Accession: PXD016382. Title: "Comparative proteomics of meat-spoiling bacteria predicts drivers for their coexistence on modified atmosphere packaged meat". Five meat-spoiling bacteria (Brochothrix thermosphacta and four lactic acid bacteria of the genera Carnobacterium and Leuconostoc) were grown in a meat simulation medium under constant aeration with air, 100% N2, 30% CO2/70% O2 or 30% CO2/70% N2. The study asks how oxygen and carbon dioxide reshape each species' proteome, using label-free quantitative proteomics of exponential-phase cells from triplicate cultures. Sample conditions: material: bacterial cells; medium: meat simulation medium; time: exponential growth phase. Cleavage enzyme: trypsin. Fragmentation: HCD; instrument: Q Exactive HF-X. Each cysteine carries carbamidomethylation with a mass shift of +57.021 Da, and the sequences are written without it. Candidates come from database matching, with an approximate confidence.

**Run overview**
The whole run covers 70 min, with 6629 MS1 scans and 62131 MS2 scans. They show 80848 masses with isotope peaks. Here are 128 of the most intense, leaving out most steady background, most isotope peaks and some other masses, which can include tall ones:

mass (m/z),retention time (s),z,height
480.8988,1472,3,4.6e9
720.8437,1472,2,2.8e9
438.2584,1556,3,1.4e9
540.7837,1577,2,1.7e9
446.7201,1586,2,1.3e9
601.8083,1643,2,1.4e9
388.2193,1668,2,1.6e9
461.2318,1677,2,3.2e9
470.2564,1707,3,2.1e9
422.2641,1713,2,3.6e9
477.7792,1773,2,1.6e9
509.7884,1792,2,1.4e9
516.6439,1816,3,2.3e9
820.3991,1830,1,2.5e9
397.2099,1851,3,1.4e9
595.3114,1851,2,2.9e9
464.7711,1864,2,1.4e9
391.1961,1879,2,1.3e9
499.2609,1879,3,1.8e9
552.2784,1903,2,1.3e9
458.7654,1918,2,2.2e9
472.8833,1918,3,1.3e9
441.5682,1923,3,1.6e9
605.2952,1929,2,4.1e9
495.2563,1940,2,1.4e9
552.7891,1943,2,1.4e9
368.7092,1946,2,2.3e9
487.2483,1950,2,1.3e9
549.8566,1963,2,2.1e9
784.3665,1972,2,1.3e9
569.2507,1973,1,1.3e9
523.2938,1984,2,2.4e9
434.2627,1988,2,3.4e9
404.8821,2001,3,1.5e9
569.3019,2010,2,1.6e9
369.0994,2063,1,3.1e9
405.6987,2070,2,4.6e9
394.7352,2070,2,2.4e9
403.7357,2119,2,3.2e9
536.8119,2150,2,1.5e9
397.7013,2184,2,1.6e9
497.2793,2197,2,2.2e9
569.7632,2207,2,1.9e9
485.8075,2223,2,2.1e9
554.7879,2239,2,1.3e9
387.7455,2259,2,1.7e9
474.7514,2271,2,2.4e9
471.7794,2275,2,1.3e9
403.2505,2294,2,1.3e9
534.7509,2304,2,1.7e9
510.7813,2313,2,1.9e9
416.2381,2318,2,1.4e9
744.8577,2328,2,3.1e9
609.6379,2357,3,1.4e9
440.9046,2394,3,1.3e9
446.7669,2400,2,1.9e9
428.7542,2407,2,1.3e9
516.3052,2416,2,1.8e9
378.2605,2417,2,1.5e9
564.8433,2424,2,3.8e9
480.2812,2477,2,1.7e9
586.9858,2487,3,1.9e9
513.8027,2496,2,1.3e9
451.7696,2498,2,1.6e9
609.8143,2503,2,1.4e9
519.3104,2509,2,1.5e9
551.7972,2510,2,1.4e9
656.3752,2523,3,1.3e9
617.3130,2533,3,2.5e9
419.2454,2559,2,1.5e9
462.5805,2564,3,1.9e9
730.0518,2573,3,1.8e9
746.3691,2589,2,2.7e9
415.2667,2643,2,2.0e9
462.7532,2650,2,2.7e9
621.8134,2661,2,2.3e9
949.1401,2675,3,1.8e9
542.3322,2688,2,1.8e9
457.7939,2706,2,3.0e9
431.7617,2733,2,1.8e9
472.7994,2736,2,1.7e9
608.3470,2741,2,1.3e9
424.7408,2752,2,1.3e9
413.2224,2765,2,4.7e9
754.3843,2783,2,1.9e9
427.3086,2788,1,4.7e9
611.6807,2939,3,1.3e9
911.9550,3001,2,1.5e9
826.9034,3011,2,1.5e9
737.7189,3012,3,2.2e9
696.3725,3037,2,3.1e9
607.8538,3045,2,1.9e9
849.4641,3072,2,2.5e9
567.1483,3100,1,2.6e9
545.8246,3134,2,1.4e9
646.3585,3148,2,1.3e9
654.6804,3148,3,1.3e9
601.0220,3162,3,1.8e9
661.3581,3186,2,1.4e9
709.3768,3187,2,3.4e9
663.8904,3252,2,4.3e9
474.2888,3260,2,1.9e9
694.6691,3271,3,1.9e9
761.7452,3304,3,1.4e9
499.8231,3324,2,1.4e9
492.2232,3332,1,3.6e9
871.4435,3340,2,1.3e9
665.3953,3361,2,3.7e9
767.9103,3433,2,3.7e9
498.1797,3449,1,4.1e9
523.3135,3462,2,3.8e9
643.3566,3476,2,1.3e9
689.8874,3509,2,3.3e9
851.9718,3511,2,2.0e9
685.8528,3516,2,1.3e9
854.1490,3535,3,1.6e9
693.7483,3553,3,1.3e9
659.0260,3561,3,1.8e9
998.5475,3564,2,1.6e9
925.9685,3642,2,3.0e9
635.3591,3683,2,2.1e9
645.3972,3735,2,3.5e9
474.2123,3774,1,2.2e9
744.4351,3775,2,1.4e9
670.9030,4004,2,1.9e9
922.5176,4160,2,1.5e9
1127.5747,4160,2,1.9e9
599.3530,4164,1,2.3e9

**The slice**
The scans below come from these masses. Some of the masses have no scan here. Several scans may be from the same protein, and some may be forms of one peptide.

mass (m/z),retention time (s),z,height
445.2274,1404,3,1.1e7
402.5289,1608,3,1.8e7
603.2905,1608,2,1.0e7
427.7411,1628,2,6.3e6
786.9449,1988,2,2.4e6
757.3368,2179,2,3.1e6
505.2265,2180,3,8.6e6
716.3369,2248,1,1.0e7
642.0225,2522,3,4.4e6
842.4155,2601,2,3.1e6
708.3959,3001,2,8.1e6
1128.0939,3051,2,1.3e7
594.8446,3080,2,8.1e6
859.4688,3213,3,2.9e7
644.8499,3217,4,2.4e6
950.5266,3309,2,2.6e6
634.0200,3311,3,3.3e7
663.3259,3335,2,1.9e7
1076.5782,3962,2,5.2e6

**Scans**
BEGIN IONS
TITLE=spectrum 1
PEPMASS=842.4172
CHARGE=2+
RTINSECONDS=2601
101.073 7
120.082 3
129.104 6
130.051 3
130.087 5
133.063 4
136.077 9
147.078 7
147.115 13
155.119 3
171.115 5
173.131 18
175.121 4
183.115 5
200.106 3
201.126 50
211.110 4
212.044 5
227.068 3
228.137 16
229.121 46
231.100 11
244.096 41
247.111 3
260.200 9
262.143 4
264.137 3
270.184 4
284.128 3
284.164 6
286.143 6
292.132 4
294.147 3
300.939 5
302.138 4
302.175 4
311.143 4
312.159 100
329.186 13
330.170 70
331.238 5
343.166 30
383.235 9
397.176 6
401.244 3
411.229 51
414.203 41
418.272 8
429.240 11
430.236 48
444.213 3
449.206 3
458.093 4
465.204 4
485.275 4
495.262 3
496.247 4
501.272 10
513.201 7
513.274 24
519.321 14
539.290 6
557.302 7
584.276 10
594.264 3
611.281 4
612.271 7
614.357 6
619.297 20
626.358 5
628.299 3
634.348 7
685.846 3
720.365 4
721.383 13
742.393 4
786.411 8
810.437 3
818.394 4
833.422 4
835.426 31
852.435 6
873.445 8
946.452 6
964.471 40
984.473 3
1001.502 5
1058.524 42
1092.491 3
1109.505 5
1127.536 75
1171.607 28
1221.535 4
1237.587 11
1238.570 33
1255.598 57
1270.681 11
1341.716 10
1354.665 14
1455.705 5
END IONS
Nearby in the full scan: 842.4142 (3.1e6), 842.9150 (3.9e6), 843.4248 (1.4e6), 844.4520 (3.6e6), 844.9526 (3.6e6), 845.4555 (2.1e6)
ID: DLTVQYENSDTSALK [near certain, 99%]
From: Thiol reductant ABC exporter subunit CydD (cydD, A0AAW9JNL5)
Matched peaks:
312.159 → b3-H2O
1127.536 → y10
330.170 → b3
1255.598 → y11
411.229 → b4-H2O
201.126 → a2
229.121 → b2
964.471 → y9
1238.570 → y11-NH3
835.426 → y8
619.297 → y11-H2O 2+
228.137 → internal VQ
519.321 → y5
1354.665 → y12
147.115 → y1
329.186 → internal TVQ
721.383 → y7
1237.587 → y11-H2O
429.240 → b4
136.077 → immonium Y
260.200 → y2
418.272 → y4
557.302 → b5
101.073 → immonium Q
634.348 → y6
946.452 → y9-H2O
129.104 → y1-H2O
539.290 → b5-H2O
1455.705 → y13
130.087 → y1-NH3
331.238 → y3
720.365 → b6
302.175 → a3
292.132 → internal QY
818.394 → y8-NH3
211.110 → b2-H2O
264.137 → internal QY-CO
628.299 → y11 2+
401.244 → y4-NH3
Another precursor seems to contribute: DQVAVIGQSGDLAPADK [z=2] - b2 244.096, y2 262.143, b3 343.166, b4 414.203, y4 430.236, y5 501.272, b5 513.274, y6 614.357, b6 626.358, y8 786.411, y9 873.445, y10 1001.502, y11 1058.524, y12 1171.607, y13 1270.681, y14 1341.716

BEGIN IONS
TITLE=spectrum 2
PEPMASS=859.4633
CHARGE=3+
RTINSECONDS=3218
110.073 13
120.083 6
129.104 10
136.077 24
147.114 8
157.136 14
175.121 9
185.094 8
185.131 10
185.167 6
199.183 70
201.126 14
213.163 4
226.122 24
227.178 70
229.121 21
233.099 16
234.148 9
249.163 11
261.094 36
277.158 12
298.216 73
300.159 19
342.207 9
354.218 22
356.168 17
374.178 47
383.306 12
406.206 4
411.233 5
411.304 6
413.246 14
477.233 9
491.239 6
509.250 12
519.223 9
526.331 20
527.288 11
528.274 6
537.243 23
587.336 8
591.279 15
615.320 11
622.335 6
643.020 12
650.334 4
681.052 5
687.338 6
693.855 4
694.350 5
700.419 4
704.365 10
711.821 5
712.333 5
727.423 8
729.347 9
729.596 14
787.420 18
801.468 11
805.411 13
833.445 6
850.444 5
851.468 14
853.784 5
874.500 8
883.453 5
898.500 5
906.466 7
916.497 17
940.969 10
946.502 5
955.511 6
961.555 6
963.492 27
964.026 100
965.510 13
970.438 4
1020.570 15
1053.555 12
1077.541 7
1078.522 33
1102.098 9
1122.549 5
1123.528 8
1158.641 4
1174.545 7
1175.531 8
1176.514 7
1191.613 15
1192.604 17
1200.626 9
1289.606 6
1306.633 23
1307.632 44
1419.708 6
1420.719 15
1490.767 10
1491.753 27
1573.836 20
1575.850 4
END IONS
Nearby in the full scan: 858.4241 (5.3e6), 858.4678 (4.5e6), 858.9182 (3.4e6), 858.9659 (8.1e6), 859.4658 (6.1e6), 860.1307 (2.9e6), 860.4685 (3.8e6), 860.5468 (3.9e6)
ID: EMLYIPQKPYLFHDTLANNIR [near certain, 99%]
From: Thiol reductant ABC exporter subunit CydD (cydD, A0AAW9JNL5)
Matched peaks:
964.026 → y16 2+
374.178 → b3
261.094 → b2
136.077 → immonium Y
537.243 → b4
354.218 → internal PQK
1573.836 → y13
787.420 → y13 2+
356.168 → b3-H2O
916.497 → y8
233.099 → a2
1020.570 → y17 2+
851.468 → y14 2+
110.073 → immonium H
1053.555 → y9
509.250 → a4
801.468 → y7
527.288 → y9 2+
175.121 → y1
1200.626 → y10
1102.098 → y18 2+
587.336 → y5
727.423 → internal PQKPYL
120.083 → immonium F
955.511 → y16-NH3 2+
622.335 → a5
853.784 → prec-NH3 3+
1158.641 → y19 2+
650.334 → b5
700.419 → y6

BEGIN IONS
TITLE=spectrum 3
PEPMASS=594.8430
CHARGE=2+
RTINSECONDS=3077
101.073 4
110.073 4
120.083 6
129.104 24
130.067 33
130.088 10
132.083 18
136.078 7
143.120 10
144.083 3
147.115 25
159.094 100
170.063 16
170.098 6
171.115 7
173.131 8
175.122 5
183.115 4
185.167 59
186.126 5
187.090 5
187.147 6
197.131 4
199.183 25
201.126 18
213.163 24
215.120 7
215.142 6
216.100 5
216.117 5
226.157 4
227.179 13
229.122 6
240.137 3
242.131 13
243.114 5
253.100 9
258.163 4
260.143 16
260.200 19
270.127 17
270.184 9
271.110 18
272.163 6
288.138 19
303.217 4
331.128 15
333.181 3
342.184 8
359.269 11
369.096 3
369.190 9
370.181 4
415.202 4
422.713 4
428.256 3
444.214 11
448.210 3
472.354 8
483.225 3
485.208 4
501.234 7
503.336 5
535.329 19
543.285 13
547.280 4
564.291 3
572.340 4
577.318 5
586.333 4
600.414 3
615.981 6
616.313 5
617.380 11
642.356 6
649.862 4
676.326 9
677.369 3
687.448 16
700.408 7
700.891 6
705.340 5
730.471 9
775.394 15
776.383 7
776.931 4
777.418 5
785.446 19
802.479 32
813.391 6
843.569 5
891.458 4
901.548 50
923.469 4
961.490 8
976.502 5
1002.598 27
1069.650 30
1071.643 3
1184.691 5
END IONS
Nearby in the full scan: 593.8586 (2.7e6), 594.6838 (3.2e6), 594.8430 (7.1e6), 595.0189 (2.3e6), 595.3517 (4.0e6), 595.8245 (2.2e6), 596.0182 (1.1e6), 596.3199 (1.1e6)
ID: WTVDSQLVIK [near certain, 99%]
From: Thiol reductant ABC exporter subunit CydD (cydD, A0AAW9JNL5)
Matched peaks:
159.094 → immonium W
901.548 → y8
802.479 → y7
1002.598 → y9
147.115 → y1
129.104 → y1-H2O
785.446 → y7-NH3
288.138 → b2
260.200 → y2
270.127 → b2-H2O
687.448 → y6
260.143 → a2
331.128 → internal DSQ
359.269 → y3
444.214 → internal DSQL
130.088 → y1-NH3
472.354 → y4
813.391 → b7-NH3
101.073 → immonium Q
586.333 → prec-NH3 2+
428.256 → internal SQLV
600.414 → y5

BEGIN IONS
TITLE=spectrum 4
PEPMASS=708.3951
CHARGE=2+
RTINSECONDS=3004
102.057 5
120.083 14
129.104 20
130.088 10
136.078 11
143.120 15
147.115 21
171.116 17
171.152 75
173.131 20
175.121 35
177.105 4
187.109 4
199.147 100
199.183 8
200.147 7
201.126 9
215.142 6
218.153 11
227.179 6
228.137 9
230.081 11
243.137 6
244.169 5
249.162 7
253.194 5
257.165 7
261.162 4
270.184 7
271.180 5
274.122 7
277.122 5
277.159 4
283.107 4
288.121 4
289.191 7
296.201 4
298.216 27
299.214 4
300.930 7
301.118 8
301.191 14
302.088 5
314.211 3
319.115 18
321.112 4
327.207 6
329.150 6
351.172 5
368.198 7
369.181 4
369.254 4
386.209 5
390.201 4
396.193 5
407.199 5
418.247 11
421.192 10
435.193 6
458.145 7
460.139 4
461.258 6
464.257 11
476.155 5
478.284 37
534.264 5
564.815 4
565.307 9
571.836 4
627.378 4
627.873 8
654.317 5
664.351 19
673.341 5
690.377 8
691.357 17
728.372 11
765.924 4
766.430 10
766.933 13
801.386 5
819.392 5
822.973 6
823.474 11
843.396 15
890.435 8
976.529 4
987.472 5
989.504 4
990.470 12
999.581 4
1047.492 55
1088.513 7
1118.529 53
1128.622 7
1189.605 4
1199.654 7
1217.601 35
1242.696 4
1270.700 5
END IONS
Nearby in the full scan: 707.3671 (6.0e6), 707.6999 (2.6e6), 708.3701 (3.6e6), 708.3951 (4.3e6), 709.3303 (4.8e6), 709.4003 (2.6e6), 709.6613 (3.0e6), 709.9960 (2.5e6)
ID: unidentified

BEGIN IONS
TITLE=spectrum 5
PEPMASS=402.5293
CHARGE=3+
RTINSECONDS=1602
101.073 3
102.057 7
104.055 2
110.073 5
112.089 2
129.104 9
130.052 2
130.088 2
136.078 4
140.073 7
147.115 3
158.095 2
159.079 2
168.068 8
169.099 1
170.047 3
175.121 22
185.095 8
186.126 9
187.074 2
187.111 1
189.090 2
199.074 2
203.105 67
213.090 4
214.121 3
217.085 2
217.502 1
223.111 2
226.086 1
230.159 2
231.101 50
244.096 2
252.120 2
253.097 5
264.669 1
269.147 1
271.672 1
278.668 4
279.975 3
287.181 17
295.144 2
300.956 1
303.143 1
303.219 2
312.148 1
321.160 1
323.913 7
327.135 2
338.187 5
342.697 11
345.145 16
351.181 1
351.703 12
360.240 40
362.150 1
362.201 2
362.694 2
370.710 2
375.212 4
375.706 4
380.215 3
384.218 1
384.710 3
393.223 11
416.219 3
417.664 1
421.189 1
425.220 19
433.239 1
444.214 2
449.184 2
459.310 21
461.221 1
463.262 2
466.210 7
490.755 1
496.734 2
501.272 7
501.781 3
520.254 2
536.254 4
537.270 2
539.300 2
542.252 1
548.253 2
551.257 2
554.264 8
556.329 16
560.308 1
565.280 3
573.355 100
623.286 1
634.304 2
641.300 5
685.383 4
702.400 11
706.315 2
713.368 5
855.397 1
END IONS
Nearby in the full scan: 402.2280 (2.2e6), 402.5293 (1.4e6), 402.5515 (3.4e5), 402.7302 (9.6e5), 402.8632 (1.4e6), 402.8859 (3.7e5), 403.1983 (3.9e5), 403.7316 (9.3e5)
ID: NVHDVSESYR [near certain, 99%]
From: Thiol reductant ABC exporter subunit CydD (cydD, A0AAW9JNL5)
Matched peaks:
175.121 → y1
425.220 → y3
186.126 → a2
554.264 → y4
102.057 → immonium E
466.210 → b4
338.187 → y2
110.073 → immonium H
641.300 → y5
536.254 → y4-H2O
136.078 → immonium Y
214.121 → b2
565.280 → b5
634.304 → b6-H2O
496.734 → y8 2+
449.184 → b4-NH3
158.095 → y1-NH3
548.253 → b5-NH3
112.089 → immonium R-NH3
855.397 → y7
321.160 → y2-NH3
351.181 → b3
623.286 → y5-H2O
312.148 → y5-H2O 2+

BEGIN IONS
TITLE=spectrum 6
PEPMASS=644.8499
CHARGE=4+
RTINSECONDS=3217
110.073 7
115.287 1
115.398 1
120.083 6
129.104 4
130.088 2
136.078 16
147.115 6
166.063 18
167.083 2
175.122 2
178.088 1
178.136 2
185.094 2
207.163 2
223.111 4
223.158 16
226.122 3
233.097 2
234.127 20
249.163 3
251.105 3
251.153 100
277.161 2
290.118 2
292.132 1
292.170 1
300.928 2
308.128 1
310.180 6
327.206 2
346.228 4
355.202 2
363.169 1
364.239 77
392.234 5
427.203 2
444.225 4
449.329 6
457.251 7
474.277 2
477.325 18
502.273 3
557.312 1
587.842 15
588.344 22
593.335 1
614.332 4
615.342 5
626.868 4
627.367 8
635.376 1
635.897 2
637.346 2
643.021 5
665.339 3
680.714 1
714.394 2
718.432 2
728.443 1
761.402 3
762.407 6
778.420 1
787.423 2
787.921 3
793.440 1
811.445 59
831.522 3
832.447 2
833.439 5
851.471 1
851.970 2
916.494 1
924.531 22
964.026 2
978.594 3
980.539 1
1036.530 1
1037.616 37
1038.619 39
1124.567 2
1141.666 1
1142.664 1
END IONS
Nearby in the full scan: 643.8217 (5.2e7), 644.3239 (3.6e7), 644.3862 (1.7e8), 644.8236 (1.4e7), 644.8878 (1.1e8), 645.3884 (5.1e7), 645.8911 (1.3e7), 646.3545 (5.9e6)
The same neutral mass as scan 2, in a different charge state and at about the same time. Recurring here: scan 2's y1, y8, y13 2+, y14 2+ and y16 2+.
ID: EMLYIPQKPYLFHDTLANNIR [very likely, 90%]
From: Thiol reductant ABC exporter subunit CydD (cydD, A0AAW9JNL5)
Matched peaks:
136.078 → immonium Y
110.073 → immonium H
120.083 → immonium F
762.407 → b12 2+
392.234 → y7-H2O 2+
643.021 → y16 3+
502.273 → b8 2+
787.921 → y13 2+ iso1
787.423 → y13 2+
233.097 → a2
964.026 → y16 2+
175.122 → y1
851.970 → y14 2+ iso1
916.494 → y8
778.420 → y13-H2O 2+
851.471 → y14 2+
680.714 → y17 3+
1036.530 → y9-NH3
Another precursor seems to contribute: LHLIPSGIFYK [z=2] - y1 147.115, b2 251.153, y2 310.180, b3 364.239, y3 457.251, b4 477.325, y6 714.394, b7 718.432, y7 811.445, b8 831.522, y8 924.531, b9 978.594, y9 1037.616

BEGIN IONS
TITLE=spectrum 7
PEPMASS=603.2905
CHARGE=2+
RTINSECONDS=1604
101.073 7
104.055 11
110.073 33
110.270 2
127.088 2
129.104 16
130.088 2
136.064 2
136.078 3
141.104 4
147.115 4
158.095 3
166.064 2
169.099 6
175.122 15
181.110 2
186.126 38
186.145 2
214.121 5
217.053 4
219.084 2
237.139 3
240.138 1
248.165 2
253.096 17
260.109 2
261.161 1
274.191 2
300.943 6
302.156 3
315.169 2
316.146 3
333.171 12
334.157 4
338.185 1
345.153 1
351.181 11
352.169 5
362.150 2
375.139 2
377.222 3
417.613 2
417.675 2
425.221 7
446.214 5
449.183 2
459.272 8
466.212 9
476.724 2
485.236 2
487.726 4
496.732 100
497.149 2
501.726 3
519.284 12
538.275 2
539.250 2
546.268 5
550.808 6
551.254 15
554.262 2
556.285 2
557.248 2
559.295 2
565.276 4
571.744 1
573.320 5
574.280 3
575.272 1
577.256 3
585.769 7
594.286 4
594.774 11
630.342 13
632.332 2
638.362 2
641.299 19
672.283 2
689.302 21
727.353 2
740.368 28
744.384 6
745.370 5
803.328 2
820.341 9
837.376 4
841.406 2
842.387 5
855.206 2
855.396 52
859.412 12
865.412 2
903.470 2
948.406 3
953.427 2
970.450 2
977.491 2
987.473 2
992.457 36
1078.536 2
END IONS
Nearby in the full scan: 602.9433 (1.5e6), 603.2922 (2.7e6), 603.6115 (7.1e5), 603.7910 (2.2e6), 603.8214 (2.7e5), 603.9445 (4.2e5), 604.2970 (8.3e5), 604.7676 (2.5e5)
The same neutral mass as scan 5, in a different charge state and at about the same time. Recurring here: scan 5's b5, y1, y2, y3, y4, y5, y7 and y8 2+.
ID: NVHDVSESYR [near certain, 99%]
From: Thiol reductant ABC exporter subunit CydD (cydD, A0AAW9JNL5)
Matched peaks:
496.732 → y8 2+
855.396 → y7
186.126 → a2
992.457 → y8
110.073 → immonium H
740.368 → y6
641.299 → y5
253.096 → internal HD
175.122 → y1
333.171 → b3-H2O
594.774 → prec-NH3 2+
351.181 → b3
466.212 → b4
425.221 → y3
352.169 → internal VHD
214.121 → b2
546.268 → y9 2+
334.157 → b3-NH3
487.726 → y8-H2O 2+
565.276 → b5
594.286 → prec-H2O 2+
237.139 → internal VH
158.095 → y1-NH3
136.078 → immonium Y
554.262 → y4
449.183 → b4-NH3
338.185 → y2

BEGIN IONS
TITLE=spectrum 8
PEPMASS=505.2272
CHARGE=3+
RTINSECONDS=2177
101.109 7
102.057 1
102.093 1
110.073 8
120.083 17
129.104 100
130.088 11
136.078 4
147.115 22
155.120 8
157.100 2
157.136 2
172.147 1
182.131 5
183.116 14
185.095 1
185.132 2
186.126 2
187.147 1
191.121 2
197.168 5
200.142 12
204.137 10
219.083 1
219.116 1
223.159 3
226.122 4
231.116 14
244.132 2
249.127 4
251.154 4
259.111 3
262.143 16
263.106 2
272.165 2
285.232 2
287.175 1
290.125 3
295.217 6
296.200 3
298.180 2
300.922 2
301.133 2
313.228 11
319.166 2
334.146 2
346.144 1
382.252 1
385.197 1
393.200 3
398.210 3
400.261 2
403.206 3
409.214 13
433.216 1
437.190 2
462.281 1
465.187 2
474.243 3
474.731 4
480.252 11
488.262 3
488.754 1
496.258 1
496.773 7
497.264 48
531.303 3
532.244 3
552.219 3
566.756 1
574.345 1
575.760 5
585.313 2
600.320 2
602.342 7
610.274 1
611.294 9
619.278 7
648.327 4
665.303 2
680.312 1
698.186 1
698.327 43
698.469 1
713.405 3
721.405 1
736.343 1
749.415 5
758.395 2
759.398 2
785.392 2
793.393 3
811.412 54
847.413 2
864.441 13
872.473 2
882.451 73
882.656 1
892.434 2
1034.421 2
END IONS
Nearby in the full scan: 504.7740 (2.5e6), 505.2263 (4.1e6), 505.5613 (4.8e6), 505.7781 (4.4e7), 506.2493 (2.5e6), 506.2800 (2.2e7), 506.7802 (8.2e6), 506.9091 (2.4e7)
ID: EFSSDYHDTLDGK [near certain, 99%]
From: Thiol reductant ABC exporter subunit CydD (cydD, A0AAW9JNL5)
Matched peaks:
129.104 → y1-H2O
147.115 → y1
120.083 → immonium F
130.088 → y1-NH3
204.137 → y2
110.073 → immonium H
619.278 → y11 2+
101.109 → immonium K
575.760 → y10 2+
249.127 → a2
474.731 → y8 2+
136.078 → immonium Y
648.327 → y6
532.244 → y9 2+
393.200 → y7 2+
259.111 → b2-H2O
785.392 → y7
319.166 → y3
186.126 → y2-H2O
346.144 → b3-H2O
102.057 → a1
610.274 → y11-H2O 2+
566.756 → y10-H2O 2+

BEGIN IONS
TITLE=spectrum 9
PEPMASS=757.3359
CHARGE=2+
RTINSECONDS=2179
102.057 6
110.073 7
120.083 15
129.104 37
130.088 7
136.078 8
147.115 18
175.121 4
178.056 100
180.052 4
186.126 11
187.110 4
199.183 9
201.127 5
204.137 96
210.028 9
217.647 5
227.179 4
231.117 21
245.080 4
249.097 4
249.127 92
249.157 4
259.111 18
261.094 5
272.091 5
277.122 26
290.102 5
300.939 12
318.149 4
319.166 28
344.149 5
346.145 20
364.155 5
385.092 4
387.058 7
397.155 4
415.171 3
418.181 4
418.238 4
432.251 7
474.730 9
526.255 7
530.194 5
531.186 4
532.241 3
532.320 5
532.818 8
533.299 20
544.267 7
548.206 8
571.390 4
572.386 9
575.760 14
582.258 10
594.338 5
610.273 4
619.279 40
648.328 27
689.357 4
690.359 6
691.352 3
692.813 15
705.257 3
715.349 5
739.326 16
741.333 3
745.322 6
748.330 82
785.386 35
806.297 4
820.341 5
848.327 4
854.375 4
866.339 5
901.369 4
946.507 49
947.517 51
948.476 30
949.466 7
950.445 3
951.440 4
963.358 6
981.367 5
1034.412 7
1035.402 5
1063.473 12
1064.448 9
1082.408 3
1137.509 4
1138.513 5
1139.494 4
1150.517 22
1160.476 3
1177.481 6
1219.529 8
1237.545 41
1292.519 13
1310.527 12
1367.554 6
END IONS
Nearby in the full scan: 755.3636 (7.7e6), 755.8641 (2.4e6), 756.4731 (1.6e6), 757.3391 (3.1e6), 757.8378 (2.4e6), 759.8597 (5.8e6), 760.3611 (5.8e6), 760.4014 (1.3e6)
Same neutral mass as scan 8, in a different charge state and at about the same time. Recurring here: scan 8's y2, y3, y6, y7, y8 2+, y9 2+, y10 2+ and y11 2+.
ID: EFSSDYHDTLDGK [near certain, 99%]
From: Thiol reductant ABC exporter subunit CydD (cydD, A0AAW9JNL5)
Matched peaks:
204.137 → y2
249.127 → a2
748.330 → prec-H2O 2+
1237.545 → y11
619.279 → y11 2+
129.104 → y1-H2O
785.386 → y7
319.166 → y3
648.328 → y6
277.122 → b2
1150.517 → y10
346.145 → b3-H2O
533.299 → y5
147.115 → y1
259.111 → b2-H2O
120.083 → immonium F
692.813 → y12 2+
575.760 → y10 2+
1292.519 → b11-H2O
1063.473 → y9
1310.527 → b11
186.126 → y2-H2O
474.730 → y8 2+
136.078 → immonium Y
548.206 → b5-H2O
1219.529 → y11-H2O
432.251 → y4
110.073 → immonium H
130.088 → y1-NH3
963.358 → b8-H2O
1177.481 → b10-H2O
102.057 → a1
1367.554 → b12
290.102 → internal SSD
364.155 → b3
866.339 → b7
981.367 → b8
272.091 → internal SSD-H2O
610.273 → y11-H2O 2+
848.327 → b7-H2O
187.110 → y2-NH3
531.186 → internal DYHD
1082.408 → b9
532.241 → y9 2+

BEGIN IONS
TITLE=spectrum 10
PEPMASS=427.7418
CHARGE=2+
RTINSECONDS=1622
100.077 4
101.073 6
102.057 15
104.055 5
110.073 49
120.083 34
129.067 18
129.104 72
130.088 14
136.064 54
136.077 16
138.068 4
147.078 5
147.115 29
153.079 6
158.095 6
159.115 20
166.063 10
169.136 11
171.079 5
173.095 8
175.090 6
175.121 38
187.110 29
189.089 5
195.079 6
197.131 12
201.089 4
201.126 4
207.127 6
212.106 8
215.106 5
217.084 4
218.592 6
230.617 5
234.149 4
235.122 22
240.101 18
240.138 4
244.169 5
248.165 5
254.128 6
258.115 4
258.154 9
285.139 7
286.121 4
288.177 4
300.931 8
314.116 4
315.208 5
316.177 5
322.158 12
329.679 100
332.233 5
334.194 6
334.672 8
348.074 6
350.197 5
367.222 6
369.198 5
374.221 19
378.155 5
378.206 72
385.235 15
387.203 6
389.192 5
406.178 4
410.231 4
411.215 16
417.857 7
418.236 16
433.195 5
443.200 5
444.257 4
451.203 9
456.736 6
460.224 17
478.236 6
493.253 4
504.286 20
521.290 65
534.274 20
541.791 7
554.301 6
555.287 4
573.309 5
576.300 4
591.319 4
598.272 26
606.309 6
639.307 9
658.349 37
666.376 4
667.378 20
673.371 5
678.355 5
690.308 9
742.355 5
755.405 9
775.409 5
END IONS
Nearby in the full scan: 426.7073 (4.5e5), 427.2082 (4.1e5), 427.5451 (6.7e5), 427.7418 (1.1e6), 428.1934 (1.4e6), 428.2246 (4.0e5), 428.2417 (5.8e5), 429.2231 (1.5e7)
ID: VPHFAQR [very likely, 95%]
From: Thiol reductant ABC exporter subunit CydD (cydD, A0AAW9JNL5)
Matched peaks:
329.679 → y5 2+
378.206 → y6 2+
521.290 → y4
110.073 → immonium H
175.121 → y1
658.349 → y5
120.083 → immonium F
374.221 → y3
197.131 → b2
169.136 → a2
755.405 → y6
101.073 → immonium Q
334.194 → b3
158.095 → y1-NH3
316.177 → b3-H2O

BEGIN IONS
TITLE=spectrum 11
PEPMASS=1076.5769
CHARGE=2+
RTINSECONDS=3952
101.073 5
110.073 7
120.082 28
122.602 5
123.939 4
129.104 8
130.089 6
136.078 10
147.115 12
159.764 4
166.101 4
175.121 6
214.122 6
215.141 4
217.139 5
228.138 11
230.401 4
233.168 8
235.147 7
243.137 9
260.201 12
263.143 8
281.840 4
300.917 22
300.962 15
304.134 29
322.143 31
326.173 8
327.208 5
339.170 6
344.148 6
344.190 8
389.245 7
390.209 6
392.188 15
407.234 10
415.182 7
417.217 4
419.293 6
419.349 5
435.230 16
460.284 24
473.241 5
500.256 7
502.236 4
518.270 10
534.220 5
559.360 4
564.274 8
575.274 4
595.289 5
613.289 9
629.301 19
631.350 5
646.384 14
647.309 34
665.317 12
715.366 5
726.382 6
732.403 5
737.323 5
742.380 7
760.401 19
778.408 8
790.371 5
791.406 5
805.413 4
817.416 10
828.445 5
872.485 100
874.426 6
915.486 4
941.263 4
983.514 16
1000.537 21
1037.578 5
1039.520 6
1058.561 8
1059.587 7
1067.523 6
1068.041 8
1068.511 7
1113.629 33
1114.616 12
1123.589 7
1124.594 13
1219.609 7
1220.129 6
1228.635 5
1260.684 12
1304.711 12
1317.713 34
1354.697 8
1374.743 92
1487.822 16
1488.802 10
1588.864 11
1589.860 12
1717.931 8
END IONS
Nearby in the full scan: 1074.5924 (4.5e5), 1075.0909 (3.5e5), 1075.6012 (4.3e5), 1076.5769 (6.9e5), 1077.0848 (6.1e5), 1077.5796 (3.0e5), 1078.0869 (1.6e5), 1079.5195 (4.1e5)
ID: SSFIETIGGFLQPESVAEIK [near certain, 99%]
From: Thiol reductant ABC exporter subunit CydD (cydD, A0AAW9JNL5)
Matched peaks:
872.485 → y8
1374.743 → y13
1317.713 → y12
647.309 → b6-H2O
1113.629 → y10
322.143 → b3
304.134 → b3-H2O
120.082 → immonium F
460.284 → y4
1000.537 → y9
760.401 → b7-H2O
1487.822 → y14
435.230 → b4
983.514 → y9-NH3
646.384 → y6
1260.684 → y11
147.115 → y1
665.317 → b6
1589.860 → y15 iso1
260.201 → y2
1588.864 → y15
228.138 → internal IGG
817.416 → b8-H2O
407.234 → a4
243.137 → internal IE
613.289 → internal PESVAE
1717.931 → y16
129.104 → y1-H2O
778.408 → b7
564.274 → b5
389.245 → y3
390.209 → internal FIE
874.426 → b9-H2O
130.089 → y1-NH3
1039.520 → b10
101.073 → immonium Q
559.360 → y5
215.141 → internal TI
417.217 → b4-H2O

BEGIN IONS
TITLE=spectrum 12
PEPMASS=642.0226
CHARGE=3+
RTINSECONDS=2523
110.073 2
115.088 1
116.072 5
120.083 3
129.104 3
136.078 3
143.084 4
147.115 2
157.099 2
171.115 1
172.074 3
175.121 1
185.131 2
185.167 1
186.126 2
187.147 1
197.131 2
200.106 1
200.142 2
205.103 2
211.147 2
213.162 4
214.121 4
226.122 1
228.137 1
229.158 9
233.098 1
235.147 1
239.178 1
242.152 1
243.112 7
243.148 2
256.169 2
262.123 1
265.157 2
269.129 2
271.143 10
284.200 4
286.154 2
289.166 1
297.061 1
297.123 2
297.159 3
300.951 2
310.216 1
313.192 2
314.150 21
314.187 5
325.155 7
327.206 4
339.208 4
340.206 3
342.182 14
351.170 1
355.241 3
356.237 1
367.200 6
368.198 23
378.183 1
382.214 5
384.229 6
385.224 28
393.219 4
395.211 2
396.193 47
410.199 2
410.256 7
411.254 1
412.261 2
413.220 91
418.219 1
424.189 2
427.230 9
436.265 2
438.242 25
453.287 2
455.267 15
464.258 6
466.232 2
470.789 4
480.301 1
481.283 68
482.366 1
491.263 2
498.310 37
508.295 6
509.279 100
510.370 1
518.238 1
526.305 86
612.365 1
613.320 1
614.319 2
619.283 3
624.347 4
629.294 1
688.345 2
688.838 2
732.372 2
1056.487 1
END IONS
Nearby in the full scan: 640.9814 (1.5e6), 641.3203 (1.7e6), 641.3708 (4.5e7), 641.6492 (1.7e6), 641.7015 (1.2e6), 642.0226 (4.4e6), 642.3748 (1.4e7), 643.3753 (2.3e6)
ID: no reliable match

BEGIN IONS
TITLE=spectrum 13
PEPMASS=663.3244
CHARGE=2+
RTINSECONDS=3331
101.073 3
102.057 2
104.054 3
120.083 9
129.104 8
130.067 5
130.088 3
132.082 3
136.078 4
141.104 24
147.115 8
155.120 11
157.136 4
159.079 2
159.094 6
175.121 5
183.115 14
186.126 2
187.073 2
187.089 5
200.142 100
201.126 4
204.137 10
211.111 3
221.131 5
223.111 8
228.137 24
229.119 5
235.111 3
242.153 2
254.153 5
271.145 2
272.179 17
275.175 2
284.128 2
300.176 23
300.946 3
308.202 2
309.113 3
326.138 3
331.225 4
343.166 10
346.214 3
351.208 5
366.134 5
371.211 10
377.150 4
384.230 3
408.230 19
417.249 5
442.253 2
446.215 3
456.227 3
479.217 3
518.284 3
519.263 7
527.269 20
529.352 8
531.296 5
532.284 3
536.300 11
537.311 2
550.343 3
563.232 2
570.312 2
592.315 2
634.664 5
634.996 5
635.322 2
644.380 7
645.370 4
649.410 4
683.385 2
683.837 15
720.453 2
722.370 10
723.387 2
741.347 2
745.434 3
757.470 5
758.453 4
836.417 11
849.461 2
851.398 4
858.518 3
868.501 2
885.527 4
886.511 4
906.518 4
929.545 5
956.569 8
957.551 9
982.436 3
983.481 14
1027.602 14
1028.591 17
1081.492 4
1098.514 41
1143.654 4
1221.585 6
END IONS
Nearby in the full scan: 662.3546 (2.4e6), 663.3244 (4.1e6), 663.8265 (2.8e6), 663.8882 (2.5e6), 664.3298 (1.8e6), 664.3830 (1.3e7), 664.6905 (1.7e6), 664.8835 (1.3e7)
ID: NIDFNWQGFGK [near certain, 99%]
From: Thiol reductant ABC exporter subunit CydD (cydD, A0AAW9JNL5)
Matched peaks:
200.142 → a2
1098.514 → y9
228.137 → b2
408.230 → y4
983.481 → y8
836.417 → y7
343.166 → b3
204.137 → y2
722.370 → y6
120.083 → immonium F
129.104 → y1-H2O
147.115 → y1
519.263 → y5-NH3
159.094 → immonium W
351.208 → y3
1081.492 → y9-NH3
377.150 → internal DFN
211.111 → b2-NH3
326.138 → b3-NH3
101.073 → immonium Q
130.088 → y1-NH3
186.126 → y2-H2O
563.232 → internal DFNW
Another precursor seems to contribute: LWAAQLINAAQK [z=2] - y2 275.175, b2 300.176, y3 346.214, b3 371.211, y4 417.249, b4 442.253, y5 531.296, b5 570.312, y6 644.380, y7 757.470, y8 885.527, y9 956.569, y10 1027.602

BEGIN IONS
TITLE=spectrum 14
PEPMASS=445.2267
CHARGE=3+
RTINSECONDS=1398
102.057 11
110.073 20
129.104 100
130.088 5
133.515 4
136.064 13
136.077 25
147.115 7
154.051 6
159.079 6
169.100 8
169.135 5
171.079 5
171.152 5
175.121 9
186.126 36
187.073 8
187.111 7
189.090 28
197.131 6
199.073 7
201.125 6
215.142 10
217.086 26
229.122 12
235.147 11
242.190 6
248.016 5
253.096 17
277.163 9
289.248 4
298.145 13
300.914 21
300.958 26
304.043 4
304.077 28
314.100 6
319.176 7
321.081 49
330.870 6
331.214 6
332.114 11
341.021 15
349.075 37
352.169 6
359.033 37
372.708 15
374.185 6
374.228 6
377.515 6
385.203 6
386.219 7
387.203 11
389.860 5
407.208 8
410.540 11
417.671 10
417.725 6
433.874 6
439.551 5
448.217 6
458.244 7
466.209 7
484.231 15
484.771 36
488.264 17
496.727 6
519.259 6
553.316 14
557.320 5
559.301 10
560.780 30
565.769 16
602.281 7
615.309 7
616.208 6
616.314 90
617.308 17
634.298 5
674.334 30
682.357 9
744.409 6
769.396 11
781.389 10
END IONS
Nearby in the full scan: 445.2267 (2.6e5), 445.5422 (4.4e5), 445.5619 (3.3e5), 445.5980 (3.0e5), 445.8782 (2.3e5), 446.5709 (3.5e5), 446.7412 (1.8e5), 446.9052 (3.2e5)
Against scan 7, the neutral mass is about 128.09 Da heavier. The peaks in common include that scan's b4. Shifted by that mass, divided by the ion's charge: scan 7's y3 to 553.316 (y4 here), y4 to 682.357 (y5 here), y5 to 769.396 (y6 here), y8 2+ to 560.780 (y9 2+ here).
ID: NVHDVSESYRK [near certain, 99%]
From: Thiol reductant ABC exporter subunit CydD (cydD, A0AAW9JNL5)
Matched peaks:
129.104 → y1-H2O
186.126 → a2
560.780 → y9 2+
136.077 → immonium Y
110.073 → immonium H
553.316 → y4
102.057 → immonium E
769.396 → y6
277.163 → y4 2+
682.357 → y5
147.115 → y1
466.209 → b4
385.203 → y6 2+
130.088 → y1-NH3
634.298 → b6-H2O
439.551 → prec-NH3 3+

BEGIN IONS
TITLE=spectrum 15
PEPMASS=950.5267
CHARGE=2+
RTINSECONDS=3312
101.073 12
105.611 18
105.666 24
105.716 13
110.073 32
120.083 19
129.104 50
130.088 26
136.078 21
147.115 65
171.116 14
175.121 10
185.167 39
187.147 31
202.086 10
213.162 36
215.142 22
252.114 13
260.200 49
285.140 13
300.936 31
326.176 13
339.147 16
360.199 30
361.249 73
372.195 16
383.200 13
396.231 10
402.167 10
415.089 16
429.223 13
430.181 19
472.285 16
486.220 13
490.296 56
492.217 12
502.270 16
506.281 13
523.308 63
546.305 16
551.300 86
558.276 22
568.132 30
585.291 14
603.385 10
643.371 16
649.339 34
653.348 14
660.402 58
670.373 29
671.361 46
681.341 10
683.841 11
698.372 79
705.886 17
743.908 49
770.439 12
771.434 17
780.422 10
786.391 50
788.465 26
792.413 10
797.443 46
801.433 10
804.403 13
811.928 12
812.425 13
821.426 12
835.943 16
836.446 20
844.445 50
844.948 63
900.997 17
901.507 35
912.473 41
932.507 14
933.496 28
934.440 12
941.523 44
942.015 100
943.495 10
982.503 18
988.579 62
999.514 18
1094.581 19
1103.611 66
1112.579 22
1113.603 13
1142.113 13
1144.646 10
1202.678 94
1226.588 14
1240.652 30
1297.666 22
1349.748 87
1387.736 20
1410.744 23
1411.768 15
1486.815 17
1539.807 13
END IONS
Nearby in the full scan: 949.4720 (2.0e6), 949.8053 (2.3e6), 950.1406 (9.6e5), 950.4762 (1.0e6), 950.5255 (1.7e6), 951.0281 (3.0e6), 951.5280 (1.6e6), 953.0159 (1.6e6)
ID: VLSNHFVDSLQGLETLK [near certain, 99%]
From: Thiol reductant ABC exporter subunit CydD (cydD, A0AAW9JNL5)
Matched peaks:
942.015 → prec-NH3 2+
1202.678 → y11
1349.748 → y12
551.300 → b5
698.372 → b6
361.249 → y3
1103.611 → y10
147.115 → y1
844.948 → y15 2+ iso1
523.308 → a5
988.579 → y9
660.402 → y6
490.296 → y4
129.104 → y1-H2O
844.445 → y15 2+
260.200 → y2
743.908 → y13 2+
797.443 → b7
941.523 → prec-H2O 2+
912.473 → b8
185.167 → a2
213.162 → b2
901.507 → y16 2+ iso1
649.339 → b12 2+
110.073 → immonium H
187.147 → internal TL-CO
1240.652 → b11
670.373 → a6
788.465 → y7
130.088 → y1-NH3
1410.744 → b13
1297.666 → b12
215.142 → internal TL
1112.579 → b10
1094.581 → b10-H2O
120.083 → immonium F
771.434 → y7-NH3
1486.815 → y13
900.997 → y16 2+
705.886 → b13 2+
643.371 → y6-NH3
339.147 → internal SNH
472.285 → y4-H2O
171.116 → internal GL
1539.807 → b14
252.114 → internal NH
285.140 → internal HF
812.425 → b15-H2O 2+ iso1
101.073 → immonium Q
811.928 → b15-H2O 2+
396.231 → b4-H2O
780.422 → b7-NH3
202.086 → internal SN
792.413 → y14-NH3 2+
681.341 → b6-NH3
603.385 → y5

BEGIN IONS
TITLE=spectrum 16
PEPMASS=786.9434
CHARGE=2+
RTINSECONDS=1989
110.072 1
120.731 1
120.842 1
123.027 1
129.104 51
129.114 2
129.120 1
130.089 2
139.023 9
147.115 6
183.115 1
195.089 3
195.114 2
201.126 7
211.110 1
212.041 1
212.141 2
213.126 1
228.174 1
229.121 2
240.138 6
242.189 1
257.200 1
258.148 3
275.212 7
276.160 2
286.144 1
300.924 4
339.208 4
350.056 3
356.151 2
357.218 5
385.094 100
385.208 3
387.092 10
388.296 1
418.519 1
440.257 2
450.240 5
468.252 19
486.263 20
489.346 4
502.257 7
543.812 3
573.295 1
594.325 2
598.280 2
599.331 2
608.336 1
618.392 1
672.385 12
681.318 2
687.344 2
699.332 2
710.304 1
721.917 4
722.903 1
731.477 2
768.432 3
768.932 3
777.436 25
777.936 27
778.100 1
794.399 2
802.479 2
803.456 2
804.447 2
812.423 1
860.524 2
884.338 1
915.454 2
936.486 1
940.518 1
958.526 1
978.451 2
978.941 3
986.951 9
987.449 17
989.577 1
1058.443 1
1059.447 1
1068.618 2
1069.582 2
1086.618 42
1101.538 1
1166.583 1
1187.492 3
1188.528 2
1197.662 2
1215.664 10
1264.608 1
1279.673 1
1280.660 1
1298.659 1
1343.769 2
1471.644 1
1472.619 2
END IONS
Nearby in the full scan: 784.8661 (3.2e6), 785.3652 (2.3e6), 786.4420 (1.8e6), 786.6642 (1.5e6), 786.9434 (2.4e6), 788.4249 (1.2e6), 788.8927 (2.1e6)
ID: no peptide assigned

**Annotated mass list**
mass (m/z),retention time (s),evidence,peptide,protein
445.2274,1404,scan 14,NVHDVSESYRK,cydD
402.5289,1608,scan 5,NVHDVSESYR,cydD
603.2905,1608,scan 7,NVHDVSESYR,cydD
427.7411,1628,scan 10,VPHFAQR,cydD
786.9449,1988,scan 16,no label,-
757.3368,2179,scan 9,EFSSDYHDTLDGK,cydD
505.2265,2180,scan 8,EFSSDYHDTLDGK,cydD
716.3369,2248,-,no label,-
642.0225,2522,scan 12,no label,-
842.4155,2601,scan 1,DLTVQYENSDTSALK,cydD
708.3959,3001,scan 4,no label,-
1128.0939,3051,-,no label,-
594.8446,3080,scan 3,WTVDSQLVIK,cydD
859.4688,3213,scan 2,EMLYIPQKPYLFHDTLANNIR,cydD
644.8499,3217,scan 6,EMLYIPQKPYLFHDTLANNIR,cydD
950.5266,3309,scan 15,VLSNHFVDSLQGLETLK,cydD
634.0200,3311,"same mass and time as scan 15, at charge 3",VLSNHFVDSLQGLETLK,cydD
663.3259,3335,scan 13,NIDFNWQGFGK,cydD
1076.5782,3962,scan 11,SSFIETIGGFLQPESVAEIK,cydD

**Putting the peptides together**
- Scans 1, 2, 3, 5, 6, 7, 8, 9, 10, 11, 13, 14 and 15: 10 peptides of Thiol reductant ABC exporter subunit CydD (cydD, A0AAW9JNL5). These scans cover residues 191-207, 218-228, 289-301, 329-364, 376-395, 401-407 and 412-432 of its 580 residues.